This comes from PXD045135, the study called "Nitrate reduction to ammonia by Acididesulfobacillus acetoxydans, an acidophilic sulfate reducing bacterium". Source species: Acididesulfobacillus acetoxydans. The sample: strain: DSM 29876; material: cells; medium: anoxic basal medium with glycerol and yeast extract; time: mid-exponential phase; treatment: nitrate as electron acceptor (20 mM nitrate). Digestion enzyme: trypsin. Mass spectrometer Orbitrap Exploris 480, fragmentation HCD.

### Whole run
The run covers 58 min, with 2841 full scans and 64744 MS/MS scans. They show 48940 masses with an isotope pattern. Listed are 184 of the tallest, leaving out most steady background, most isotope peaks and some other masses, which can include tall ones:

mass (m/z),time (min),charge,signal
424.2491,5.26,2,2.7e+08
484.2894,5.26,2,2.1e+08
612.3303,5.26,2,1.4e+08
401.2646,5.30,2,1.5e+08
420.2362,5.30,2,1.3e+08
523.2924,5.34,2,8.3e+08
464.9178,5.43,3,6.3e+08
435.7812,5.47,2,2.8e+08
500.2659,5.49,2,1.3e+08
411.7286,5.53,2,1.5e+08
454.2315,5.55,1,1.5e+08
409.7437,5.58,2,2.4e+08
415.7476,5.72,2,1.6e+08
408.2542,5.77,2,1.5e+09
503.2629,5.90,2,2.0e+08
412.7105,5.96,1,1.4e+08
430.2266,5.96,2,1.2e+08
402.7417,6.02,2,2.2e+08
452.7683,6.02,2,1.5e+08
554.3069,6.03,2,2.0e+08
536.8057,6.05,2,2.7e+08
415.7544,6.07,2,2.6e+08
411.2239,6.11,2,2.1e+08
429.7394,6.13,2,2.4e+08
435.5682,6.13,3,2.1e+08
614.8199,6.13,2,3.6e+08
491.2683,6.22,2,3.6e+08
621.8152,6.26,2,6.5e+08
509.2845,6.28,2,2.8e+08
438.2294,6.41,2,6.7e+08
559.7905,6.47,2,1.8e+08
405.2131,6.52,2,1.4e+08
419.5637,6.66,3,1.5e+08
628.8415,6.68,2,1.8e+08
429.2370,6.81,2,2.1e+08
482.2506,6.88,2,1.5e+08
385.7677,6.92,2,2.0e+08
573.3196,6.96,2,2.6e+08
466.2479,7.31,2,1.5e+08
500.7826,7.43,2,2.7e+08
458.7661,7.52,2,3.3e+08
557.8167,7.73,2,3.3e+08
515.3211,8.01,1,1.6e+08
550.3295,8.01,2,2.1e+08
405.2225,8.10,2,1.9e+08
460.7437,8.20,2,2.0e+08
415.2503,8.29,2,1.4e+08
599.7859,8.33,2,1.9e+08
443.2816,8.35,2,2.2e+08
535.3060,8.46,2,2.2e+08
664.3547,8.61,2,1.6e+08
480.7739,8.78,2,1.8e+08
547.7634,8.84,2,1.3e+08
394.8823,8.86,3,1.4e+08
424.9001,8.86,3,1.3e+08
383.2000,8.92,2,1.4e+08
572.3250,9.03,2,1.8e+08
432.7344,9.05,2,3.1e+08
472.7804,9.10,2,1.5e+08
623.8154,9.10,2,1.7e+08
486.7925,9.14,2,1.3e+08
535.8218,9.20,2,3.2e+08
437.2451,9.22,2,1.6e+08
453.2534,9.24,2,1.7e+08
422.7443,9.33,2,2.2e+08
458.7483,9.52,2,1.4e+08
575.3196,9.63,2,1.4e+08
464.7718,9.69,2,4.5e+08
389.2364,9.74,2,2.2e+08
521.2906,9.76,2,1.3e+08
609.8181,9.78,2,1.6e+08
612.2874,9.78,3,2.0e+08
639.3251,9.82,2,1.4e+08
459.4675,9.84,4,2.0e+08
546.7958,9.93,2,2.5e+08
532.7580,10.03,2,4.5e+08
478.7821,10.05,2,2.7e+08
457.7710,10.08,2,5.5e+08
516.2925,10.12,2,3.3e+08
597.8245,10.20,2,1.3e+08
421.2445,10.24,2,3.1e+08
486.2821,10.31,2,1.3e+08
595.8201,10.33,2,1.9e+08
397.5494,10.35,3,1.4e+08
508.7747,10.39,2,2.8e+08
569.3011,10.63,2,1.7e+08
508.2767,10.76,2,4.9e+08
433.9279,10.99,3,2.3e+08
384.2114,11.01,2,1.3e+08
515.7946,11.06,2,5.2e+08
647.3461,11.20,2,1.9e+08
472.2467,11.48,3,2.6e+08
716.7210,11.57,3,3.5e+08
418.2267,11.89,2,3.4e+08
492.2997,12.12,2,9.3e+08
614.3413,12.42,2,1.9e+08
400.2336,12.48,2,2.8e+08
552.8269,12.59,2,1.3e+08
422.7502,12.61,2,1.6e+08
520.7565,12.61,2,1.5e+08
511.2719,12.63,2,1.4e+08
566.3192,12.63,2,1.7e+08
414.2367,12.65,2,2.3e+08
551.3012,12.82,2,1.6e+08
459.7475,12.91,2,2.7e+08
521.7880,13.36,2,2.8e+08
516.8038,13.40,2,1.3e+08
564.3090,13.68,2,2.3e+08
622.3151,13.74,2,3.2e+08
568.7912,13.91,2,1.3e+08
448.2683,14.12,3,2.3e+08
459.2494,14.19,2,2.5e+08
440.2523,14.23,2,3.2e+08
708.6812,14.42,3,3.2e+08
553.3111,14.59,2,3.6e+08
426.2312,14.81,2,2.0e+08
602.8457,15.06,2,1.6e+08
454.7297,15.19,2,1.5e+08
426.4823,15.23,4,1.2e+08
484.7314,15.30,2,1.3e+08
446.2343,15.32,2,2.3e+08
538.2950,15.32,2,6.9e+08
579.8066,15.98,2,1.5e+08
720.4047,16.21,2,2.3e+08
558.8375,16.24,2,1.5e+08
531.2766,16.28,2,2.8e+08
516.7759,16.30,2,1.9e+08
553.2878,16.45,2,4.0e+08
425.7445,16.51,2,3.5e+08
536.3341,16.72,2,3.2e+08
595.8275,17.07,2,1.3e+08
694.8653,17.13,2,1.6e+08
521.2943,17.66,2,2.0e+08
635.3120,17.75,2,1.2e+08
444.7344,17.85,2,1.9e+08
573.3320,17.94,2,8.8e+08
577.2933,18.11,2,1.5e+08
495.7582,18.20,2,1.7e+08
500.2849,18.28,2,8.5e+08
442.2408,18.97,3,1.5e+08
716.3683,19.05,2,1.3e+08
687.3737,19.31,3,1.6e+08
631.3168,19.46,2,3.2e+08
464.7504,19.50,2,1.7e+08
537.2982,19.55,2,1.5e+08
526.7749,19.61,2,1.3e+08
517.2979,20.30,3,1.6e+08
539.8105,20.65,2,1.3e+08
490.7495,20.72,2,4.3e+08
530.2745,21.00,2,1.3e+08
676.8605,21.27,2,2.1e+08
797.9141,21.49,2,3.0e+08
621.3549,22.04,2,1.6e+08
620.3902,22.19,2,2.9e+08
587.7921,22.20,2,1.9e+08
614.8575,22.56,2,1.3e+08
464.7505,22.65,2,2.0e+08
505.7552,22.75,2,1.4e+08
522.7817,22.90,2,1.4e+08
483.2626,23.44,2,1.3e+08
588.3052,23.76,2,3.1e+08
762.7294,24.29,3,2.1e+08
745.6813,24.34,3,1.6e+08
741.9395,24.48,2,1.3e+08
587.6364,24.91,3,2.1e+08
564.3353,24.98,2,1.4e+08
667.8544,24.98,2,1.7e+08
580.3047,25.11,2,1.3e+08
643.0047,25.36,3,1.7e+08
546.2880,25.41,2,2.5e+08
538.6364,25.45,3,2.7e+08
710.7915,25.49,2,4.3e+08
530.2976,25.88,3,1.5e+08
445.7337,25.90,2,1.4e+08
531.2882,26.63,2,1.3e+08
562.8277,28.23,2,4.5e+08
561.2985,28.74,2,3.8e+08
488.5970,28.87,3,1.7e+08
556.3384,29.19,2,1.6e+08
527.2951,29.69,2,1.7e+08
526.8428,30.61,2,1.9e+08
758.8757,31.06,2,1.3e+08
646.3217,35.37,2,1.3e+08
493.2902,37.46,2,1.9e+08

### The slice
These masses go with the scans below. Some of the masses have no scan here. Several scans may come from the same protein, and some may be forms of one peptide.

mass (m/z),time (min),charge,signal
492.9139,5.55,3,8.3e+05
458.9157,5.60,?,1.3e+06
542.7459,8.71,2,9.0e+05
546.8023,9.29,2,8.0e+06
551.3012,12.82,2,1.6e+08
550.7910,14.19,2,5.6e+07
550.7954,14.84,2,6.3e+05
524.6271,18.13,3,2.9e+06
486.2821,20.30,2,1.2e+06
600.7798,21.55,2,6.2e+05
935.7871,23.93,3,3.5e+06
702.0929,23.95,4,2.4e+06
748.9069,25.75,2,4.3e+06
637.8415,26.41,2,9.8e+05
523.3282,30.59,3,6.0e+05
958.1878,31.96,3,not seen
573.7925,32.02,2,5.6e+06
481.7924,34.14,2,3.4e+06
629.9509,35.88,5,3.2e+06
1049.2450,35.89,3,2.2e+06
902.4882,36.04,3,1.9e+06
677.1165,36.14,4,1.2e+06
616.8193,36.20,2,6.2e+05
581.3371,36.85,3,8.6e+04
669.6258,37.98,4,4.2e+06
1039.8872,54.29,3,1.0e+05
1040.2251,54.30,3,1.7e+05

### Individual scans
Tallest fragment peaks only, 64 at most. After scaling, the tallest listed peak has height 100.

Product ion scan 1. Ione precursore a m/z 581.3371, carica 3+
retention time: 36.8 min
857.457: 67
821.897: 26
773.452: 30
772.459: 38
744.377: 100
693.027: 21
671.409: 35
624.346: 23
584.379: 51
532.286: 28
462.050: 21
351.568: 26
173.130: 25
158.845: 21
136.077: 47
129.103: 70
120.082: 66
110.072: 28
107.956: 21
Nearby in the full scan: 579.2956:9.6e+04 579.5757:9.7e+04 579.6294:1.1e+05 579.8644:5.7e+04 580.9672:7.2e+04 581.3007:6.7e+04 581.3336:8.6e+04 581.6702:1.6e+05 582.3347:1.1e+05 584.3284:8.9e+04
Peptide: RLDFPDLLTSPLQVK
P(correct): 90%
From: DNA helicase-like protein (DEACI_0032, A0A8S0WR66)
Assigned peaks: 744.377 [b6], 129.103 [y1-H2O], 857.457 [b7], 120.082 [F immonium], 584.379 [y5], 772.459 [y7], 671.409 [y6], 532.286 [b4]

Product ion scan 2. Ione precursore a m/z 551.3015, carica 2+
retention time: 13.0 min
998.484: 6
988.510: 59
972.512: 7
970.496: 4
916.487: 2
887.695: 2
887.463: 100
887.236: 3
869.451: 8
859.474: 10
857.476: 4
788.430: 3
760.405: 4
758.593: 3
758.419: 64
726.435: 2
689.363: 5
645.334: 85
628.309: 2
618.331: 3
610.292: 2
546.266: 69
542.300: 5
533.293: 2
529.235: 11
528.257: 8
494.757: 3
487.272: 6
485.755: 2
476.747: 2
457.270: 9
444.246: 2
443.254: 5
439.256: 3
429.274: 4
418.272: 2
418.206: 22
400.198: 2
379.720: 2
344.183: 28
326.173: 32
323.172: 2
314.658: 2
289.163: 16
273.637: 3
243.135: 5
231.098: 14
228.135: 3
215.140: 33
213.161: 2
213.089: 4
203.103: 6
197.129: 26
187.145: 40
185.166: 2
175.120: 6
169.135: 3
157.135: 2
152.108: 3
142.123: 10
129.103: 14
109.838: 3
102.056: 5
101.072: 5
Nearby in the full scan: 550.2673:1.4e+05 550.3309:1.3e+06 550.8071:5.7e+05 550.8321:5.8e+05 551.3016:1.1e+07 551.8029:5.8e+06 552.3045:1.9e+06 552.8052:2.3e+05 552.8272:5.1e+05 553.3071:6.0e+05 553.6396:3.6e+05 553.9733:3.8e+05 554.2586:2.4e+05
Peptide: ITELVQEGGR
P(correct): 99%
From: Ketoisovalerate oxidoreductase subunit VorB (DEACI_2534, A0A8S0W3Y4)
Assigned peaks: 887.463 [y8], 645.334 [y6], 546.266 [y5], 758.419 [y7], 988.510 [y9], 187.145 [a2], 215.140 [b2], 326.173 [b3-H2O], 344.183 [b3], 197.129 [b2-H2O], 418.206 [y4], 289.163 [y3], 231.098 [internal TE], 529.235 [y5-NH3], 457.270 [b4], 869.451 [y8-H2O], 528.257 [y5-H2O], 203.103 [internal TE-CO], 175.120 [y1], 243.135 [internal EL], 102.056 [E immonium], 443.254 [internal TELV], 542.300 [precursor-H2O²⁺], 101.072 [Q immonium], 970.496 [y9-H2O], 429.274 [a4], 213.089 [internal TE-H2O], 494.757 [y9²⁺], 228.135 [internal VQ], 273.637 [y5²⁺], 439.256 [b4-H2O], 185.166 [internal LV-CO], 314.658 [y6-NH3²⁺], 485.755 [y9-H2O²⁺], 323.172 [y6²⁺], 213.161 [internal LV], 400.198 [y4-H2O], 628.309 [y6-NH3]

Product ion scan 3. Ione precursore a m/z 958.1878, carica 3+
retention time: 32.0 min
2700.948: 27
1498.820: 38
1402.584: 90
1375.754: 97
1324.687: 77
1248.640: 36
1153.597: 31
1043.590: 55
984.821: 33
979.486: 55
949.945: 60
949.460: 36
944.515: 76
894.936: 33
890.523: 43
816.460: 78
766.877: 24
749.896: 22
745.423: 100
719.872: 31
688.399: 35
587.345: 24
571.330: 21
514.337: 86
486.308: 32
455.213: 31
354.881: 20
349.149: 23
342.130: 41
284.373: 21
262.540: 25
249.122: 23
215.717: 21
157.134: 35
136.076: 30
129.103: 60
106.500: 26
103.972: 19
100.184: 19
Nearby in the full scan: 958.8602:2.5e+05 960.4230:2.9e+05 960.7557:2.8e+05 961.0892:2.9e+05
Peptide: ALTEAPTGLHTALVPDEIVQAGTTPLTR
P(correct): 90%
From: DNA helicase-like protein (DEACI_0032, A0A8S0WR66)
Assigned peaks: 745.423 [y7], 1375.754 [b14], 816.460 [y8], 944.515 [y9], 1043.590 [y10], 342.130 [internal PDE], 157.134 [a2], 688.399 [y6], 486.308 [y4], 455.213 [internal PDEI], 587.345 [y5]

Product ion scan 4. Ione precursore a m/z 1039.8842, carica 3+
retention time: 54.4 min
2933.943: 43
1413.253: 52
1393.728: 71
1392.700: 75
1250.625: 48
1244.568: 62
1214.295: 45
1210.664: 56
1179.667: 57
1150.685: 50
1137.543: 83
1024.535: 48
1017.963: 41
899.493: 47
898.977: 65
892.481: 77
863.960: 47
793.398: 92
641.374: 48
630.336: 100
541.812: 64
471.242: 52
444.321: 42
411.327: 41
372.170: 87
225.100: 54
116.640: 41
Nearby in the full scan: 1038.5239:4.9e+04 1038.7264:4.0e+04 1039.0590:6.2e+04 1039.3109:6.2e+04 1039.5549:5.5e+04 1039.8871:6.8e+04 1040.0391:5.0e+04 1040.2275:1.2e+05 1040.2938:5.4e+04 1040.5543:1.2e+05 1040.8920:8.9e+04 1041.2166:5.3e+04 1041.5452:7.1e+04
Peptide: RLPEIGGVFLQAESEVAAINMVYGAAGAGAR
P(correct): 90%
From: Ketoisovalerate oxidoreductase subunit VorB (DEACI_2534, A0A8S0W3Y4)
Assigned peaks: 630.336 [y8], 793.398 [y9], 1137.543 [y12], 892.481 [y10], 1392.700 [y15], 1393.728 [b13-NH3], 898.977 [b17²⁺], 541.812 [b10²⁺], 641.374 [b12²⁺], 1250.625 [y13]

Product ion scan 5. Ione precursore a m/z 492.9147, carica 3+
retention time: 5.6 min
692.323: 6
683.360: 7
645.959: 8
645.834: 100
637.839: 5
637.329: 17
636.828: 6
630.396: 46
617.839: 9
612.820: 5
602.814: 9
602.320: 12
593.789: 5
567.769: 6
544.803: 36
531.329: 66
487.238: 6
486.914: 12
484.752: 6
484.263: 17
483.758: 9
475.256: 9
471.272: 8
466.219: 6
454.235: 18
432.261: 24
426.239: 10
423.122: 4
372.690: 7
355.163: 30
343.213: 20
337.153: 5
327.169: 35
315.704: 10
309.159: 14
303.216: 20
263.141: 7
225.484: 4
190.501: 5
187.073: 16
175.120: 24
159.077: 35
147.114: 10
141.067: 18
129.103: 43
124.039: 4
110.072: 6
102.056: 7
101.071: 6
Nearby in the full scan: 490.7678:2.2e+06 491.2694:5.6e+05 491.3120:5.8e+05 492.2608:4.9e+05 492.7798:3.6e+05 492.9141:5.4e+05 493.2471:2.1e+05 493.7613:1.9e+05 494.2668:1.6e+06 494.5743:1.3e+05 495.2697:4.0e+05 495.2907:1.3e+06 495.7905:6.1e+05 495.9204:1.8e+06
Peptide: GESDGRFEKQPAR
P(correct): 99%
From: DNA helicase-like protein (DEACI_0032, A0A8S0WR66)
Assigned peaks: 645.834 [y11²⁺], 544.803 [y9²⁺], 159.077 [a2], 175.120 [y1], 343.213 [y3], 454.235 [y4-NH3], 637.329 [y11-NH3²⁺], 187.073 [b2], 486.914 [precursor-H2O³⁺], 602.320 [y10²⁺], 471.272 [y4], 102.056 [E immonium], 101.071 [Q immonium], 636.828 [y11-H2O²⁺], 487.238 [precursor-NH3³⁺], 567.769 [b10²⁺]

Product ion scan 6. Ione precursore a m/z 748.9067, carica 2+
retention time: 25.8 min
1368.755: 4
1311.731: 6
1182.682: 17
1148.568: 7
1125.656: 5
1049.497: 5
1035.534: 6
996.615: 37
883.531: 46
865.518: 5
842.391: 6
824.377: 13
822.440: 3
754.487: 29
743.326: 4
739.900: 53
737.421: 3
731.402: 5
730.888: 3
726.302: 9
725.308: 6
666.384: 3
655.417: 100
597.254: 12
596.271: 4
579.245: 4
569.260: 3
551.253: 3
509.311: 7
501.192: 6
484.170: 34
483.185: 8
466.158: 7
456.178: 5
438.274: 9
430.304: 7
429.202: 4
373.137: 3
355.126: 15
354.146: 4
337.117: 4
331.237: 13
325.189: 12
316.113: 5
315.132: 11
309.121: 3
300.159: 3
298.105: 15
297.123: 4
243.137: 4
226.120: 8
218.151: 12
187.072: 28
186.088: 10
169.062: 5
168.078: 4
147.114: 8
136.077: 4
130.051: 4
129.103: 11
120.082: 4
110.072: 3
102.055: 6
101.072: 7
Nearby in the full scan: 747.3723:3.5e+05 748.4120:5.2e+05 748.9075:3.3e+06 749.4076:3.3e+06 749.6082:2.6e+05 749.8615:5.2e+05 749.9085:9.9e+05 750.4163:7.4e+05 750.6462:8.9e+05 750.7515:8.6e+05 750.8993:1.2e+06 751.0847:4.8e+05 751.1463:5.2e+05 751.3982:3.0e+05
Peptide: QGEGEIEVPQVLAK
P(correct): 99%
From: CRISPR-associated protein Cas5, N-terminal (DEACI_0125, A0A8S0Y4B0)
Assigned peaks: 655.417 [y6], 739.900 [precursor-H2O²⁺], 883.531 [y8], 996.615 [y9], 484.170 [b5-NH3], 754.487 [y7], 187.072 [internal GE], 1182.682 [y11], 355.126 [b4-NH3], 298.105 [b3-NH3], 331.237 [y3], 824.377 [b8-H2O], 325.189 [internal VPQ], 597.254 [b6-NH3], 218.151 [y2], 129.103 [y1-H2O], 315.132 [b3], 186.088 [b2], 726.302 [b7-NH3], 438.274 [internal PQVL], 147.114 [y1], 226.120 [internal PQ], 483.185 [b5-H2O], 430.304 [y4], 101.072 [a1], 1148.568 [b11-H2O], 509.311 [internal PQVLA], 842.391 [b8], 1311.731 [y12], 501.192 [b5], 102.055 [E immonium], 725.308 [b7-H2O], 1125.656 [y10], 169.062 [b2-NH3], 865.518 [y8-H2O], 1049.497 [b10-H2O], 243.137 [internal EI], 1368.755 [y13], 297.123 [b3-H2O], 354.146 [b4-H2O], 743.326 [b7], 168.078 [b2-H2O], 596.271 [b6-H2O], 429.202 [internal EGEI], 373.137 [internal GEGE], 300.159 [internal GEI]

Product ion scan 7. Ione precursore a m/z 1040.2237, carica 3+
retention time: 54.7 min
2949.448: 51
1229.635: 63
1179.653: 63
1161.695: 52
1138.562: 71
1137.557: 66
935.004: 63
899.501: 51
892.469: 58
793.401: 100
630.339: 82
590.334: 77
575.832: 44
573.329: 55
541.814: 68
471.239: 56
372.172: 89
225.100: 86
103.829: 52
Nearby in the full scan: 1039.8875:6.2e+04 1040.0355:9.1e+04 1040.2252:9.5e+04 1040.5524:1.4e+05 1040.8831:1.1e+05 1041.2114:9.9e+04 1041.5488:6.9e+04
Peptide: RLPEIGGVFLQAESEVAAINMVYGAAGAGAR via the M+1 peak
P(correct): 55%
From: Ketoisovalerate oxidoreductase subunit VorB (DEACI_2534, A0A8S0W3Y4), if the peptide is right
Assigned peaks: 793.401 [y9], 630.339 [y8], 1138.562 [y12 iso1], 1137.557 [y12], 892.469 [y10]

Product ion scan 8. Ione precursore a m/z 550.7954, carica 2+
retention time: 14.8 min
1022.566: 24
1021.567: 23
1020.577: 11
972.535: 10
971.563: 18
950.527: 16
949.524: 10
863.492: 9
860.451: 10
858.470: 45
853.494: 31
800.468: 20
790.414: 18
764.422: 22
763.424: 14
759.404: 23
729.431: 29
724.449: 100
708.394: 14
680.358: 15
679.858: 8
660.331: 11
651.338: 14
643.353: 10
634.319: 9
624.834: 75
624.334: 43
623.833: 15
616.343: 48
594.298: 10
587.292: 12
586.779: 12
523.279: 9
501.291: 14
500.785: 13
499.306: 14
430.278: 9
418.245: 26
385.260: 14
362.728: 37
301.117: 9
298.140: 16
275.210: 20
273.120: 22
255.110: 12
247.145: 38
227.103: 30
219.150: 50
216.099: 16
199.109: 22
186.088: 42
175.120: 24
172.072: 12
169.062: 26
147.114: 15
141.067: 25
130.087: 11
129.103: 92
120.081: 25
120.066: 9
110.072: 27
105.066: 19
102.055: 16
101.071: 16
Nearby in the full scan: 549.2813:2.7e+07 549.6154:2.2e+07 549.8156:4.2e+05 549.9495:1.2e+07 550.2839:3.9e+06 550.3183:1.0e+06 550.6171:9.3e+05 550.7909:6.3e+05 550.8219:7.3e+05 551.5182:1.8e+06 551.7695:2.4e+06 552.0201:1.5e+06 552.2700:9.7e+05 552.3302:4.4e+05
Peptide: GNEALGEAAIR
P(correct): 90%
From: Ketoisovalerate oxidoreductase subunit VorB (DEACI_2534, A0A8S0W3Y4)
Assigned peaks: 616.343 [y6], 729.431 [y7], 175.120 [y1], 273.120 [a3], 800.468 [y8], 102.055 [E immonium], 172.072 [b2], 301.117 [b3], 430.278 [y4]

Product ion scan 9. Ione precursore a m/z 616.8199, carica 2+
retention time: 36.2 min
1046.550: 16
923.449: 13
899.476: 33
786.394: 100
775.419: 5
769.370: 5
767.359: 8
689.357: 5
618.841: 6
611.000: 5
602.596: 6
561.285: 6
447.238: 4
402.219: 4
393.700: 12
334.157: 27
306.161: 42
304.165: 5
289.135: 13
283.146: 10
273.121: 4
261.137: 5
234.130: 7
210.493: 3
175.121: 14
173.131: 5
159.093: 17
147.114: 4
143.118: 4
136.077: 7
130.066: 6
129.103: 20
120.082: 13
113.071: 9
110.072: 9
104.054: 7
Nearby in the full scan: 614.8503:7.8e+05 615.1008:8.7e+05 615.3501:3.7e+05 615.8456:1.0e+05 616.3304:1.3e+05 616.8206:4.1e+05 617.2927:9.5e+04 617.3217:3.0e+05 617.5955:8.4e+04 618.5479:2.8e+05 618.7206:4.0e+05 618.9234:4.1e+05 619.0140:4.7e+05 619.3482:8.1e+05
Peptide: WFLPQAWER
P(correct): 99%
From: DNA helicase-like protein (DEACI_0032, A0A8S0WR66)
Assigned peaks: 786.394 [y6], 306.161 [a2], 899.476 [y7], 334.157 [b2], 159.093 [W immonium], 1046.550 [y8], 175.121 [y1], 120.082 [F immonium], 393.700 [y6²⁺], 561.285 [y4], 304.165 [y2], 769.370 [y6-NH3], 447.238 [b3]

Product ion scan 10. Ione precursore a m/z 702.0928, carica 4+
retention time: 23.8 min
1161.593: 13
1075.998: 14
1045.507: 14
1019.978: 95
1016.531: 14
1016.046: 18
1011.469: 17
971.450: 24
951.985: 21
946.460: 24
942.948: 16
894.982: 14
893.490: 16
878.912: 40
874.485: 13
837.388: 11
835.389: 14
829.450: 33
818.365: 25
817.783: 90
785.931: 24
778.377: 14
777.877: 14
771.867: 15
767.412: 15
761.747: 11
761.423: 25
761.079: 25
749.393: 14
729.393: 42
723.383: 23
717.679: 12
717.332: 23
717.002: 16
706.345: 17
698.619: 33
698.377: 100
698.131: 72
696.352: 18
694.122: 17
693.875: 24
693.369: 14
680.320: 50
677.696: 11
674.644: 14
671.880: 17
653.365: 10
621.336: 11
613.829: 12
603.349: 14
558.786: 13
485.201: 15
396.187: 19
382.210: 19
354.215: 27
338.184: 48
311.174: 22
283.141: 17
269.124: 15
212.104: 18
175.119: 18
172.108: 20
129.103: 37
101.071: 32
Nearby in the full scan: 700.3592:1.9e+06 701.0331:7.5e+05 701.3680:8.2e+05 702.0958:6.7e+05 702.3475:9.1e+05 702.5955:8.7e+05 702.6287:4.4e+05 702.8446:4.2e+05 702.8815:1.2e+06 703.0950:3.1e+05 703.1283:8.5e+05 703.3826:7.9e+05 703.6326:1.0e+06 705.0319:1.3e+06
Peptide: GGPGLGSIQPGQSDYFQAVKGGGHGDYR
P(correct): 99%
From: Ketoisovalerate oxidoreductase subunit VorB (DEACI_2534, A0A8S0W3Y4)
Assigned peaks: 1019.978 [y19²⁺], 680.320 [y19³⁺], 338.184 [y2], 878.912 [y16²⁺], 101.071 [Q immonium], 354.215 [a5], 818.365 [y8], 971.450 [y18²⁺], 946.460 [y9], 382.210 [b5], 175.119 [y1], 696.352 [y13²⁺], 212.104 [b3], 283.141 [internal QPG], 1011.469 [y19-NH3²⁺], 942.948 [y17²⁺], 767.412 [b9], 269.124 [b4], 485.201 [internal PGQSD], 778.377 [y14²⁺ iso1], 1045.507 [y10], 835.389 [y15²⁺], 749.393 [b9-H2O], 777.877 [y14²⁺], 558.786 [y11²⁺], 621.336 [b8-H2O]

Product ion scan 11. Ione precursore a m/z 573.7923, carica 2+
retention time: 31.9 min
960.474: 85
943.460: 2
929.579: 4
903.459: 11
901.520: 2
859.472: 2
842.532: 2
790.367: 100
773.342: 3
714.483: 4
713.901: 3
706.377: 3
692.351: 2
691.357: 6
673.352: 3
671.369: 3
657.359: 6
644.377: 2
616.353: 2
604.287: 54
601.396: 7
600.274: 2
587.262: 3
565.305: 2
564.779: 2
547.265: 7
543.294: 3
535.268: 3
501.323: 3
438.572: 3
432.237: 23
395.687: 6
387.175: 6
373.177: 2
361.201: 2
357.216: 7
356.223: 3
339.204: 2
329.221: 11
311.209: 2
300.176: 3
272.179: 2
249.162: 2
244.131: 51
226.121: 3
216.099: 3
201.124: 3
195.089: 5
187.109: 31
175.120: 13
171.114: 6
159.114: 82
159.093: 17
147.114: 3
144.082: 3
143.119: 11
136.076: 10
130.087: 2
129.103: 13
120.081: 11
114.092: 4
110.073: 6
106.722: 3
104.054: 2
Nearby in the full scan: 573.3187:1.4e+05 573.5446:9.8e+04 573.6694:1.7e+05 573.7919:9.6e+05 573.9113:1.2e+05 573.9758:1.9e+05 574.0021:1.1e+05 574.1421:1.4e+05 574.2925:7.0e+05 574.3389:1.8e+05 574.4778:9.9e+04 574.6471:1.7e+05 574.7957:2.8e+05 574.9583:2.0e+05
Peptide: SVGLWGDAWR
P(correct): 99%
From: Dipeptide transport system permease protein DppC (DEACI_2839, A0A8S0XC83)
Assigned peaks: 790.367 [y6], 960.474 [y8], 159.114 [a2], 604.287 [y5], 244.131 [b3], 187.109 [b2], 432.237 [y3], 159.093 [W immonium], 175.120 [y1], 143.119 [internal GL-CO], 329.221 [a4], 903.459 [y7], 547.265 [y4], 357.216 [b4], 395.687 [y6²⁺], 387.175 [y6-NH3²⁺], 171.114 [internal GL], 226.121 [b3-H2O], 773.342 [y6-NH3], 543.294 [b5], 587.262 [y5-NH3], 361.201 [y2], 339.204 [b4-H2O]

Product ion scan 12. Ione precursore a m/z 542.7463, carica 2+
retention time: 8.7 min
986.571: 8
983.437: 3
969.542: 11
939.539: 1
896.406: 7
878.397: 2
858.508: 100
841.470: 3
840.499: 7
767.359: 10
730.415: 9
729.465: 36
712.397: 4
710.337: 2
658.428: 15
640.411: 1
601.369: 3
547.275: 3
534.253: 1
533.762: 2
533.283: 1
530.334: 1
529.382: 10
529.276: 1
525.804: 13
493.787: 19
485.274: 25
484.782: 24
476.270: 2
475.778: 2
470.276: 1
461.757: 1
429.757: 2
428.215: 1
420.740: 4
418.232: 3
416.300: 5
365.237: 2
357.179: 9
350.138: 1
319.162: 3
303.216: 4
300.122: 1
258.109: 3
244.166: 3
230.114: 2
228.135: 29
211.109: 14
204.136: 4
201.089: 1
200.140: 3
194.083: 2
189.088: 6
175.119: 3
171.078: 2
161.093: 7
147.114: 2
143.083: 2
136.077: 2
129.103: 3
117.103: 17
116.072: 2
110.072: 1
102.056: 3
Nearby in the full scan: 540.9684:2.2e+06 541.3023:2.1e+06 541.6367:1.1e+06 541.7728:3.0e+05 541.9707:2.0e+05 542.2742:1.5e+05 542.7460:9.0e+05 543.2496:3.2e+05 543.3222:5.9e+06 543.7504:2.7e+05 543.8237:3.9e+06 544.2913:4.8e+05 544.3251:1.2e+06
Peptide: TSEGYEVDGK
P(correct): 90%
From: CRISPR-associated protein Cas5, N-terminal (DEACI_0125, A0A8S0Y4B0)
Assigned peaks: 767.359 [y7], 161.093 [a2], 896.406 [y8], 189.088 [b2], 204.136 [y2], 319.162 [y3], 983.437 [y9], 129.103 [y1-H2O], 102.056 [E immonium], 547.275 [y5], 418.232 [y4], 171.078 [b2-H2O], 710.337 [y6], 147.114 [y1], 136.077 [Y immonium], 878.397 [y8-H2O], 300.122 [b3-H2O]
Probably mixed in: VQEAEIIRK [z=2] - 228.135 [b2], 303.216 [y2], 357.179 [b3], 416.300 [y3], 428.215 [b4], 529.382 [y4], 658.428 [y5], 729.465 [y6], 858.508 [y7], 986.571 [y8]

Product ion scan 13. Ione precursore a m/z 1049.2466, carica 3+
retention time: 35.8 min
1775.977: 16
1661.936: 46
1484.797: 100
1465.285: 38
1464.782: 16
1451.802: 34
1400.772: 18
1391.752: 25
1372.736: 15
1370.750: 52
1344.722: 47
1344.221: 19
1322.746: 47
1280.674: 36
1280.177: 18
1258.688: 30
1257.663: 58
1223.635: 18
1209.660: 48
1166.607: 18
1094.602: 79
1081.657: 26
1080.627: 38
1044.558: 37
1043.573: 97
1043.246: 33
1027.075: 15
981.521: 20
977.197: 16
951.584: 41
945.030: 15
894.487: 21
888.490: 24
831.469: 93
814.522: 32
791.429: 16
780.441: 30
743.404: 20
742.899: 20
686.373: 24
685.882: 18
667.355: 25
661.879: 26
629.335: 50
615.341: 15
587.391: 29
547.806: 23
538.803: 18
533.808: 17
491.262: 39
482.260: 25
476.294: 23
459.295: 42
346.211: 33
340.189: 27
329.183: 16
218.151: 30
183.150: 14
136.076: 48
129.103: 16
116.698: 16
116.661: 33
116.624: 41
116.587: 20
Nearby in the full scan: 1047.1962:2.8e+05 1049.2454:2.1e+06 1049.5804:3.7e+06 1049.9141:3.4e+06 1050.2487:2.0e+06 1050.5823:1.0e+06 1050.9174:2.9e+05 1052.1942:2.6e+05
Peptide: GREPNIINSLYLNPLELEEHNLKLQAK
P(correct): 99%
From: Ketoisovalerate oxidoreductase subunit VorB (DEACI_2534, A0A8S0W3Y4)
Assigned peaks: 1484.797 [b13], 1043.573 [precursor-NH3³⁺], 831.469 [y14²⁺], 1094.602 [b10], 1257.663 [b11], 1370.750 [b12], 629.335 [b11²⁺], 1209.660 [y10], 136.076 [Y immonium], 1344.722 [b23²⁺ iso1], 1322.746 [y11], 1661.936 [y14], 459.295 [y4], 951.584 [y8], 491.262 [b9²⁺], 1465.285 [b25²⁺ iso1], 1080.627 [y9], 1280.674 [b22²⁺ iso1], 1451.802 [y12], 346.211 [y3], 1043.246 [precursor-H2O³⁺], 814.522 [y7], 780.441 [b7], 218.151 [y2], 587.391 [y5], 340.189 [internal PLE], 661.879 [y11²⁺], 482.260 [b9-H2O²⁺], 667.355 [b6], 1391.752 [b24-H2O²⁺], 888.490 [y15²⁺], 476.294 [y8²⁺], 547.806 [b10²⁺], 894.487 [b8], 743.404 [b13²⁺ iso1], 742.899 [b13²⁺], 981.521 [b9], 1344.221 [b23²⁺], 1400.772 [b24²⁺], 1223.635 [b21²⁺], 685.882 [b12²⁺], 538.803 [b10-H2O²⁺], 1280.177 [b22²⁺], 1166.607 [b20²⁺], 1464.782 [b25²⁺], 329.183 [y3-NH3], 1775.977 [y15], 129.103 [y1-H2O], 791.429 [b14²⁺], 945.030 [y16²⁺]

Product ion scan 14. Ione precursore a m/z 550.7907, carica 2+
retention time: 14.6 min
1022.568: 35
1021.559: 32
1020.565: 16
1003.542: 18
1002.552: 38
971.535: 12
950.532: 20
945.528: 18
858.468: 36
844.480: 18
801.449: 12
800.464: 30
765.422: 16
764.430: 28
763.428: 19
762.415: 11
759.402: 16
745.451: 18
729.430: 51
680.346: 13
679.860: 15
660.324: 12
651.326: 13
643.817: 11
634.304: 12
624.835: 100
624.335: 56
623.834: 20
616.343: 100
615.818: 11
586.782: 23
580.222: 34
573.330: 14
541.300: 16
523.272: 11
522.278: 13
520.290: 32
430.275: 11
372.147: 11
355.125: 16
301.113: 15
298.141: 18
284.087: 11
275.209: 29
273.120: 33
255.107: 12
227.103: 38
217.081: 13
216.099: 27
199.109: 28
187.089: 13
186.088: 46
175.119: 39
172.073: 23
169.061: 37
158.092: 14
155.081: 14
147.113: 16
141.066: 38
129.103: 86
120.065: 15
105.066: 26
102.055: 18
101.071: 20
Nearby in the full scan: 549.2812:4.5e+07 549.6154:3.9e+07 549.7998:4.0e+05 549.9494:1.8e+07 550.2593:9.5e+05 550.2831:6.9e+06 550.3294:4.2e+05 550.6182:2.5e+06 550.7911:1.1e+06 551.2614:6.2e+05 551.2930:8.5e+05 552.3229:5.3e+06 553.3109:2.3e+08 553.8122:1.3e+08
Same precursor as scan 8 and at about the same time. The peaks in common include that scan's b2, b3, y1, y4, y6, y7 and y8.
Peptide: GNEALGEAAIR
P(correct): 99%
From: Ketoisovalerate oxidoreductase subunit VorB (DEACI_2534, A0A8S0W3Y4)
Assigned peaks: 616.343 [y6], 729.430 [y7], 175.119 [y1], 273.120 [a3], 800.464 [y8], 172.073 [b2], 102.055 [E immonium], 355.125 [b4-NH3], 541.300 [y5-H2O], 301.113 [b3], 158.092 [y1-NH3], 522.278 [y10²⁺], 284.087 [b3-NH3], 430.275 [y4], 372.147 [b4]

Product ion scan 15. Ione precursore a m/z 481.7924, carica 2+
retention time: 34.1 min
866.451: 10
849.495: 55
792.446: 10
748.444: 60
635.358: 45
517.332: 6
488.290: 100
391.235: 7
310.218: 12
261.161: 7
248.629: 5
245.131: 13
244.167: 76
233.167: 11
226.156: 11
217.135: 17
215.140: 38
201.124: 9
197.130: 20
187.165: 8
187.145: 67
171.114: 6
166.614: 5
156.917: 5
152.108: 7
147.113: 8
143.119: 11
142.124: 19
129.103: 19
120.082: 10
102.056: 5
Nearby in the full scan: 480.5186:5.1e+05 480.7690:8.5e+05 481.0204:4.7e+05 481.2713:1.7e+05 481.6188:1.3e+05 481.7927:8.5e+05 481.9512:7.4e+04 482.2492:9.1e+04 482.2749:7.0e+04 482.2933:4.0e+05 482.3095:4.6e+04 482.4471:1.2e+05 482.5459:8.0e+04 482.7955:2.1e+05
Peptide: ITLFPFPK
P(correct): 99%
From: Ketoisovalerate oxidoreductase subunit VorB (DEACI_2534, A0A8S0W3Y4)
Assigned peaks: 488.290 [y4], 244.167 [y2], 187.145 [a2], 748.444 [y6], 849.495 [y7], 635.358 [y5], 215.140 [b2], 197.130 [b2-H2O], 129.103 [y1-H2O], 217.135 [internal FP-CO], 245.131 [internal FP], 310.218 [b3-H2O], 233.167 [internal LF-CO], 226.156 [y2-H2O], 120.082 [F immonium], 147.113 [y1], 391.235 [y3], 261.161 [internal LF]

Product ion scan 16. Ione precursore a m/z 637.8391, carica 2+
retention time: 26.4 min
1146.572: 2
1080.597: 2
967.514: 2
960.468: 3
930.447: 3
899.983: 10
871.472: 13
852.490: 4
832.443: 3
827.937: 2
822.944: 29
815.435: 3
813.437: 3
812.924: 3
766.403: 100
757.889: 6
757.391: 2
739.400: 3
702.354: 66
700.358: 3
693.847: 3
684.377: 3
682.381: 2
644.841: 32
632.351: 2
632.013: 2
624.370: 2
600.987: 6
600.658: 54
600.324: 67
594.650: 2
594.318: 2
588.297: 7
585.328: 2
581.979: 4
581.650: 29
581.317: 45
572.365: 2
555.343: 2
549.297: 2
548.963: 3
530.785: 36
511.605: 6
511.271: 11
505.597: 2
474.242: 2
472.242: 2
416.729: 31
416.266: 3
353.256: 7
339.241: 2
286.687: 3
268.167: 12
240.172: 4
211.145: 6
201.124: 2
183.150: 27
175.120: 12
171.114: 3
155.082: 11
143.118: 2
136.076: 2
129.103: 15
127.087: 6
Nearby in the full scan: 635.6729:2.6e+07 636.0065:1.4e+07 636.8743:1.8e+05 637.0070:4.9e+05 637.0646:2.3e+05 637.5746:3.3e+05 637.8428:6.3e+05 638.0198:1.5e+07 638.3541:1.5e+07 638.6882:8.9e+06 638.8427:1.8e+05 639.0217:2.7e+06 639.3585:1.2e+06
Peptide: no peptide assigned
Part of the spectrum fits: LGPIKDLDLDMERGAIR [z=3] - 171.114 [b2], 175.120 [y1], 268.167 [b3], 572.365 [y5], 624.370 [b6], 832.443 [y7], 1080.597 [b10]

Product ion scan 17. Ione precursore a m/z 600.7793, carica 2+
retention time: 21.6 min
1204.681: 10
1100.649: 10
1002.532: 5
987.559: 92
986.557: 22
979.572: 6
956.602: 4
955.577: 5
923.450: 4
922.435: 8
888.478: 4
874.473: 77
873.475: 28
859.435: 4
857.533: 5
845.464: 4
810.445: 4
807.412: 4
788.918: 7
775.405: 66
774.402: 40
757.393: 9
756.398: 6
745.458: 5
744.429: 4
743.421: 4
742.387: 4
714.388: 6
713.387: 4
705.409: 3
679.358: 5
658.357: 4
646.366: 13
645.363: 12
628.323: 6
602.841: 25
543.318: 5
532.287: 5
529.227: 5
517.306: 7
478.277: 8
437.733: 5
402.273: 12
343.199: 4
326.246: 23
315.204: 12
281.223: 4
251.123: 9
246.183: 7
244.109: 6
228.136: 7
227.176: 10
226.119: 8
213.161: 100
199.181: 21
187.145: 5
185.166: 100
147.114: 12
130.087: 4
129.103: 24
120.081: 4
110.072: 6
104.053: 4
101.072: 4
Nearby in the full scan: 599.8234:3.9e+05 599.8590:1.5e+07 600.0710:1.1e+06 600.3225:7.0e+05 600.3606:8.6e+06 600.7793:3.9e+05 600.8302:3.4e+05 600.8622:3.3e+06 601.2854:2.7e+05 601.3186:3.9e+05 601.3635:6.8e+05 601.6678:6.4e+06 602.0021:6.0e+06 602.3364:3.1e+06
Peptide: MFDQFQAASR
P(correct): 90%
From: DNA helicase-like protein (DEACI_0032, A0A8S0WR66)
Assigned peaks: 251.123 [a2], 922.435 [y8], 679.358 [y6], 532.287 [y5], 807.412 [y7], 120.081 [F immonium], 104.053 [M immonium], 101.072 [Q immonium]
Probably mixed in: VLLVEQDGVVK [z=2] - 147.114 [y1], 213.161 [b2], 246.183 [y2], 326.246 [b3], 402.273 [y4], 774.402 [y7], 986.557 [y9]

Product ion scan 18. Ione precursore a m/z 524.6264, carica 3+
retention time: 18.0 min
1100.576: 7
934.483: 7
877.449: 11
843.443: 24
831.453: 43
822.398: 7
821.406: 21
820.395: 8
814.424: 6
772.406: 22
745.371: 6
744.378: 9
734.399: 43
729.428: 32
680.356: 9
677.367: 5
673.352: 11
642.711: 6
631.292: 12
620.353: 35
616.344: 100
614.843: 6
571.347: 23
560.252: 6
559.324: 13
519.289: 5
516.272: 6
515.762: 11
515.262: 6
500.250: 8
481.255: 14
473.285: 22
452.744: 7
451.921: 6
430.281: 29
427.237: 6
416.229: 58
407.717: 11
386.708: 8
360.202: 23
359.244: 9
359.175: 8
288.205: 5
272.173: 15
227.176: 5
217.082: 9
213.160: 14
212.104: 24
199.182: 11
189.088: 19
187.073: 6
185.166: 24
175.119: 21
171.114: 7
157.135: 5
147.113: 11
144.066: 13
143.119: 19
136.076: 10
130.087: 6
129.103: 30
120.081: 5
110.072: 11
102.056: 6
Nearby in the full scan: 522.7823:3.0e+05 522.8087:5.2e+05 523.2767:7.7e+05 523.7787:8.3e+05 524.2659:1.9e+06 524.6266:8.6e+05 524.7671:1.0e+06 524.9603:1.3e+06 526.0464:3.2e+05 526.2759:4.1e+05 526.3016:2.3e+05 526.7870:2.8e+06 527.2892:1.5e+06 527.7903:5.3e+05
Relative to scan 8, this peptide measures about 471.28 Da heavier. The peaks in common include that scan's y1, y4, y6 and y7. Moved by the same mass: scan 8's b3 to 772.406 (b7 here).
Peptide: VLMKGNEALGEAAIR
P(correct): 99%
From: Ketoisovalerate oxidoreductase subunit VorB (DEACI_2534, A0A8S0W3Y4)
Assigned peaks: 616.344 [y6], 729.428 [y7], 430.281 [y4], 843.443 [b8], 185.166 [a2], 772.406 [b7], 175.119 [y1], 213.160 [b2], 559.324 [y5], 359.244 [y3], 680.356 [y13²⁺], 386.708 [b7²⁺], 1100.576 [y11], 102.056 [E immonium], 614.843 [y12²⁺], 288.205 [y2]
Probably mixed in: DTPNFIANR [z=2] - 217.082 [b2], 360.202 [y3], 473.285 [y4], 620.353 [y5], 734.399 [y6], 831.453 [y7]

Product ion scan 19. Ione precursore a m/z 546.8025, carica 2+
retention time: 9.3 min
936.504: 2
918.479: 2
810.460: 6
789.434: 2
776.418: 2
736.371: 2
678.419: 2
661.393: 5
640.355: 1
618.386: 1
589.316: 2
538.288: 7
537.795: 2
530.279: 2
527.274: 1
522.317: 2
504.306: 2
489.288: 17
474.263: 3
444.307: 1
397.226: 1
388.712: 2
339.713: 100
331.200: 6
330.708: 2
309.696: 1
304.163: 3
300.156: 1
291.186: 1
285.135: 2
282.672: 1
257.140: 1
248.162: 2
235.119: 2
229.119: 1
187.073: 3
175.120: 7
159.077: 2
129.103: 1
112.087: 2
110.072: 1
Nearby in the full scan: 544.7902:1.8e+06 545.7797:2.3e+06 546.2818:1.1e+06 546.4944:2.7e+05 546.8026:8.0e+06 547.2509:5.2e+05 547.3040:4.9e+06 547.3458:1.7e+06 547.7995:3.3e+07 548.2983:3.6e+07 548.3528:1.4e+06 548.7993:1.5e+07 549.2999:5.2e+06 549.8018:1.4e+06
Peptide: DALDPHLRR
P(correct): 99%
From: Dipeptide transport system permease protein DppC (DEACI_2839, A0A8S0XC83)
Assigned peaks: 339.713 [y5²⁺], 489.288 [y8²⁺], 538.288 [precursor-NH3²⁺], 175.120 [y1], 331.200 [y5-NH3²⁺], 661.393 [y5-NH3], 187.073 [b2], 678.419 [y5], 504.306 [internal PHLR], 918.479 [b8], 537.795 [precursor-H2O²⁺], 159.077 [a2], 388.712 [y6-NH3²⁺], 112.087 [R-NH3 immonium], 776.418 [y6-NH3], 235.119 [internal PH], 291.186 [y4²⁺], 110.072 [H immonium], 397.226 [y6²⁺], 300.156 [b3], 444.307 [y3], 282.672 [y4-NH3²⁺], 229.119 [internal LD]

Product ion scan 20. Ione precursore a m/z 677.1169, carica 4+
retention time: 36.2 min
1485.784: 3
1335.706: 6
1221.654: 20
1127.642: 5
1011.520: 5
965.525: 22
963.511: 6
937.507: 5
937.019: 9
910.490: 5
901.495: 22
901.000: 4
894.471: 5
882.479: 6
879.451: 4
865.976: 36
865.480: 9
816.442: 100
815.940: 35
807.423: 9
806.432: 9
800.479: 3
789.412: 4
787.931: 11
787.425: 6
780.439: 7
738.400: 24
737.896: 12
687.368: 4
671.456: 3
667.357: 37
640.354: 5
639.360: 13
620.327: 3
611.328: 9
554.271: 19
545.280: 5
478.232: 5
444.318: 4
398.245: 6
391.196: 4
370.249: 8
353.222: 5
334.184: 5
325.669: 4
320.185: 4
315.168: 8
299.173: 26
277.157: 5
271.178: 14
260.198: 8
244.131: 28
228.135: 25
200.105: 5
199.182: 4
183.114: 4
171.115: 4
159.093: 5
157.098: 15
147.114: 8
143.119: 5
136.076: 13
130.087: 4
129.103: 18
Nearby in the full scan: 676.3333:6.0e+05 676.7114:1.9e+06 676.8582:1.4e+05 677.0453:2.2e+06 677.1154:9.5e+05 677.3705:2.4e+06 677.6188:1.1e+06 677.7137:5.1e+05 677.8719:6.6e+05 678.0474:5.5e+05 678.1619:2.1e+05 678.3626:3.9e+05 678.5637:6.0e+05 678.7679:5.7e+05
Relative to scan 13, the neutral mass is about 440.28 Da lighter. Recurring here: scan 13's b6, b7 and b8. Shifted by that mass: scan 13's y5 to 147.114 (y1 here), y9 to 640.354 (y5 here), y11 to 882.479 (y7 here), y12 to 1011.520 (y8 here), y14 to 1221.654 (y10 here).
Peptide: GREPNIINSLYLNPLELEEHNLK
P(correct): 99%
From: Ketoisovalerate oxidoreductase subunit VorB (DEACI_2534, A0A8S0W3Y4)
Assigned peaks: 667.357 [b6], 1221.654 [y10], 554.271 [b5], 129.103 [y1-H2O], 639.360 [a6], 136.076 [Y immonium], 611.328 [y10²⁺], 806.432 [y13²⁺], 260.198 [y2], 315.168 [internal INS], 147.114 [y1], 780.439 [b7], 1335.706 [y11], 963.511 [y16²⁺], 882.479 [y7], 334.184 [b6²⁺], 478.232 [internal NSLY], 640.354 [y5], 894.471 [b8], 1011.520 [y8], 130.087 [y1-NH3], 325.669 [b6-NH3²⁺], 620.327 [b11-H2O²⁺]
Probably mixed in: VGAAVGVTDDTIERAEALLK [z=3] - 157.098 [b2], 228.135 [b3], 299.173 [b4], 398.245 [b5], 444.318 [y4]

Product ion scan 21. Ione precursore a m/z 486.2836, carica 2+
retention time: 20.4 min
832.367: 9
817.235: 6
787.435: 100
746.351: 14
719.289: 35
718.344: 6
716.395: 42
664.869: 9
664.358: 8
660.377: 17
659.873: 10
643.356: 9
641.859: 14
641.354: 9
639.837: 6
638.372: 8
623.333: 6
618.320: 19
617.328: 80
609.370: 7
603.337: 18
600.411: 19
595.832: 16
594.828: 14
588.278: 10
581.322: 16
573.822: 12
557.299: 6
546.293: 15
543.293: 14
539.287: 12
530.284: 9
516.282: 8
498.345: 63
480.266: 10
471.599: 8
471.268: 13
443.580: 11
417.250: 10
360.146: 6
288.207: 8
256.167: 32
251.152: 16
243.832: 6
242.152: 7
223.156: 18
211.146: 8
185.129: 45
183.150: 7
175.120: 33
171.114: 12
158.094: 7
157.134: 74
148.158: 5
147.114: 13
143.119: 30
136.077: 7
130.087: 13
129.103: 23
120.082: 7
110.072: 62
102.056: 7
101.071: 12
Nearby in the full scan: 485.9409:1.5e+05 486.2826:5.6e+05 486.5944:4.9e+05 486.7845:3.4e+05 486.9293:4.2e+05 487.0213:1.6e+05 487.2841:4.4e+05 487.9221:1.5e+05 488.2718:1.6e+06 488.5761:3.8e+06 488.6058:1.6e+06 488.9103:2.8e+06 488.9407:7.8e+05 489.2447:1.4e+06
Peptide: ALAVAELER
P(correct): 99%
From: DNA helicase-like protein (DEACI_0032, A0A8S0WR66)
Assigned peaks: 787.435 [y7], 617.328 [y5], 157.134 [a2], 185.129 [b2], 716.395 [y6], 175.120 [y1], 256.167 [b3], 546.293 [y4], 417.250 [y3], 158.094 [y1-NH3], 102.056 [E immonium], 242.152 [internal AVA]

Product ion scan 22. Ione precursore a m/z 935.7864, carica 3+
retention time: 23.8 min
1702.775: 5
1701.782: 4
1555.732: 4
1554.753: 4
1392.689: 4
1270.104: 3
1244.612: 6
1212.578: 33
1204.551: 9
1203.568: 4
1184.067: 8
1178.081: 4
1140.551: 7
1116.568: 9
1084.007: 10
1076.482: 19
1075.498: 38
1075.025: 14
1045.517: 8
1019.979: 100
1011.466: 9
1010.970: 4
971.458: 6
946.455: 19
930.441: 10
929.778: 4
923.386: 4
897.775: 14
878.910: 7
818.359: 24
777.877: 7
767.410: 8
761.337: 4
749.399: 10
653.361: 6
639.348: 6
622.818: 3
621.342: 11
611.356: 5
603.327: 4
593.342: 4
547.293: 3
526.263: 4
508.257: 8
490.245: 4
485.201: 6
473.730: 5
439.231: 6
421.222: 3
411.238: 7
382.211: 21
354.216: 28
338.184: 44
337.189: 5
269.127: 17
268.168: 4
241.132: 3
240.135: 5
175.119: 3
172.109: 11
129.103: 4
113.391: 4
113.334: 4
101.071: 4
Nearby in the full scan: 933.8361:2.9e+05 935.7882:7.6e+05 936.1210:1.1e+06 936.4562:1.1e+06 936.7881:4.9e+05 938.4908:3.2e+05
Same neutral mass as scan 10, in a different charge state and at about the same time. Shared peaks include that scan's y2, y8, y9, y10, y14²⁺, y16²⁺, y18²⁺ and y19²⁺.
Peptide: GGPGLGSIQPGQSDYFQAVKGGGHGDYR
P(correct): 99%
From: Ketoisovalerate oxidoreductase subunit VorB (DEACI_2534, A0A8S0W3Y4)
Assigned peaks: 1019.979 [y19²⁺], 338.184 [y2], 1075.498 [y20-NH3²⁺], 1212.578 [y23²⁺], 354.216 [a5], 818.359 [y8], 382.211 [b5], 946.455 [y9], 269.127 [b4], 897.775 [y26³⁺], 621.342 [b8-H2O], 749.399 [b9-H2O], 1084.007 [y20²⁺], 1011.466 [y19-NH3²⁺], 1116.568 [y11], 1045.517 [y10], 1184.067 [y22²⁺], 508.257 [b7-H2O], 767.410 [b9], 411.238 [a6], 777.877 [y14²⁺], 1140.551 [y21²⁺], 878.910 [y16²⁺], 971.458 [y18²⁺], 439.231 [b6], 485.201 [internal PGQSD], 1244.612 [y12], 639.348 [b8], 473.730 [y9²⁺], 611.356 [a8], 526.263 [b7], 1203.568 [y23-H2O²⁺], 929.778 [precursor-H2O³⁺], 101.071 [Q immonium], 1010.970 [y19-H2O²⁺], 1554.753 [y14], 761.337 [y7], 268.168 [internal PGL], 622.818 [y12²⁺], 175.119 [y1], 241.132 [a4], 421.222 [b6-H2O]

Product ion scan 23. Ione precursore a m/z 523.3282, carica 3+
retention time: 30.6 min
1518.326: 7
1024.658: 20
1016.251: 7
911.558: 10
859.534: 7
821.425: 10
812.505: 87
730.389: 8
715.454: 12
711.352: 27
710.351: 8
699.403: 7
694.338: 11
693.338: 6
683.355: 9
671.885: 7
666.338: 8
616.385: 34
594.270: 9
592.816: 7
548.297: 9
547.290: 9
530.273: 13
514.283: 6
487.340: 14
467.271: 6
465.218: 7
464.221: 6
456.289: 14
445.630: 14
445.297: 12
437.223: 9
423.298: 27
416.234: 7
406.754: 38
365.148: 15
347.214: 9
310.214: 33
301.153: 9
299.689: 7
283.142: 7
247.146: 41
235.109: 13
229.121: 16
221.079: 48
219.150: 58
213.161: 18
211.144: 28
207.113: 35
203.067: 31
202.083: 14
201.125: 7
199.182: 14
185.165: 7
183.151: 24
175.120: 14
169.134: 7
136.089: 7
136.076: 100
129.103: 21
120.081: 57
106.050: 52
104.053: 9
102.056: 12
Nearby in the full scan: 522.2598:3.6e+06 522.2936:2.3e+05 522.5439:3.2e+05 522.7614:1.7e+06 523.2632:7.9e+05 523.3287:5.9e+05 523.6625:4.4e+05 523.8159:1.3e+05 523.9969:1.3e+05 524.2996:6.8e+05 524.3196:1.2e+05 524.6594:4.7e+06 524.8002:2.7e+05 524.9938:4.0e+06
Peptide: YAPLVLVPVEIARK
P(correct): 99%
From: DNA helicase-like protein (DEACI_0032, A0A8S0WR66)
Assigned peaks: 136.076 [Y immonium], 812.505 [y7], 406.754 [y7²⁺], 207.113 [a2], 616.385 [y5], 310.214 [internal PLV], 423.298 [internal PLVL], 129.103 [y1-H2O], 1024.658 [y9], 445.630 [y12³⁺ iso1], 456.289 [y8²⁺], 487.340 [y4], 235.109 [b2], 445.297 [y12³⁺], 715.454 [y6], 102.056 [E immonium], 911.558 [y8], 299.689 [y5-H2O²⁺]

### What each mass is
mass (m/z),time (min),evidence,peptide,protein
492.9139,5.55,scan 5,GESDGRFEKQPAR,DNA helicase-like protein (A0A8S0WR66)
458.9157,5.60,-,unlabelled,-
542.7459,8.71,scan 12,TSEGYEVDGK,"CRISPR-associated protein Cas5, N-terminal (A0A8S0Y4B0)"
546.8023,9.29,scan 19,DALDPHLRR,Dipeptide transport system permease protein DppC (A0A8S0XC83)
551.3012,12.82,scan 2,ITELVQEGGR,Ketoisovalerate oxidoreductase subunit VorB (A0A8S0W3Y4)
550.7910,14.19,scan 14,GNEALGEAAIR,Ketoisovalerate oxidoreductase subunit VorB (A0A8S0W3Y4)
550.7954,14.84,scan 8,GNEALGEAAIR,Ketoisovalerate oxidoreductase subunit VorB (A0A8S0W3Y4)
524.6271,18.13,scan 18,VLMKGNEALGEAAIR,Ketoisovalerate oxidoreductase subunit VorB (A0A8S0W3Y4)
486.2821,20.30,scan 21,ALAVAELER,DNA helicase-like protein (A0A8S0WR66)
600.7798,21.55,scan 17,MFDQFQAASR,DNA helicase-like protein (A0A8S0WR66)
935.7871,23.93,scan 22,GGPGLGSIQPGQSDYFQAVKGGGHGDYR,Ketoisovalerate oxidoreductase subunit VorB (A0A8S0W3Y4)
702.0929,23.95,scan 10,GGPGLGSIQPGQSDYFQAVKGGGHGDYR,Ketoisovalerate oxidoreductase subunit VorB (A0A8S0W3Y4)
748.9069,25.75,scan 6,QGEGEIEVPQVLAK,"CRISPR-associated protein Cas5, N-terminal (A0A8S0Y4B0)"
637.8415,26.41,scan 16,unlabelled,-
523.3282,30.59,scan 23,YAPLVLVPVEIARK,DNA helicase-like protein (A0A8S0WR66)
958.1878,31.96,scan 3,ALTEAPTGLHTALVPDEIVQAGTTPLTR,DNA helicase-like protein (A0A8S0WR66)
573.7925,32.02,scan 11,SVGLWGDAWR,Dipeptide transport system permease protein DppC (A0A8S0XC83)
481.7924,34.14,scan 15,ITLFPFPK,Ketoisovalerate oxidoreductase subunit VorB (A0A8S0W3Y4)
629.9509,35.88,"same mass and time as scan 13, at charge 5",GREPNIINSLYLNPLELEEHNLKLQAK,Ketoisovalerate oxidoreductase subunit VorB (A0A8S0W3Y4)
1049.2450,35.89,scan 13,GREPNIINSLYLNPLELEEHNLKLQAK,Ketoisovalerate oxidoreductase subunit VorB (A0A8S0W3Y4)
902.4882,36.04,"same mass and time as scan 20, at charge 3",GREPNIINSLYLNPLELEEHNLK,Ketoisovalerate oxidoreductase subunit VorB (A0A8S0W3Y4)
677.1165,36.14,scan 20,GREPNIINSLYLNPLELEEHNLK,Ketoisovalerate oxidoreductase subunit VorB (A0A8S0W3Y4)
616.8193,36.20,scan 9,WFLPQAWER,DNA helicase-like protein (A0A8S0WR66)
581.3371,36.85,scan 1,RLDFPDLLTSPLQVK,DNA helicase-like protein (A0A8S0WR66)
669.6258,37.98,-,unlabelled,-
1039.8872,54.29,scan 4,RLPEIGGVFLQAESEVAAINMVYGAAGAGAR,Ketoisovalerate oxidoreductase subunit VorB (A0A8S0W3Y4)
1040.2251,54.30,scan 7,RLPEIGGVFLQAESEVAAINMVYGAAGAGAR via the M+1 peak (uncertain),"Ketoisovalerate oxidoreductase subunit VorB (A0A8S0W3Y4), if the peptide is right"

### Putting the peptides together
- Scans 1, 3, 5, 9, 17, 21 and 23: 7 peptides of DNA helicase-like protein (DEACI_0032, A0A8S0WR66). These scans cover residues 352-379, 519-532, 900-914, 990-998, 1066-1074, 1105-1114 and 1759-1771 of its 1990 residues.
- Scans 2, 4, 8, 10, 13, 14, 15, 18, 20 and 22: 8 peptides of Ketoisovalerate oxidoreductase subunit VorB (DEACI_2534, A0A8S0W3Y4). These scans cover residues 4-18, 42-72, 107-134, 202-228, 281-288 and 345-354 of its 356 residues. Scan 7 may belong here too.
- Scans 6 and 12: 2 peptides of CRISPR-associated protein Cas5, N-terminal (DEACI_0125, A0A8S0Y4B0). These scans cover residues 178-191 and 228-237 of its 242 residues.
- Scans 11 and 19: 2 peptides of Dipeptide transport system permease protein DppC (DEACI_2839, A0A8S0XC83). These scans cover residues 7-16 and 284-292 of its 292 residues.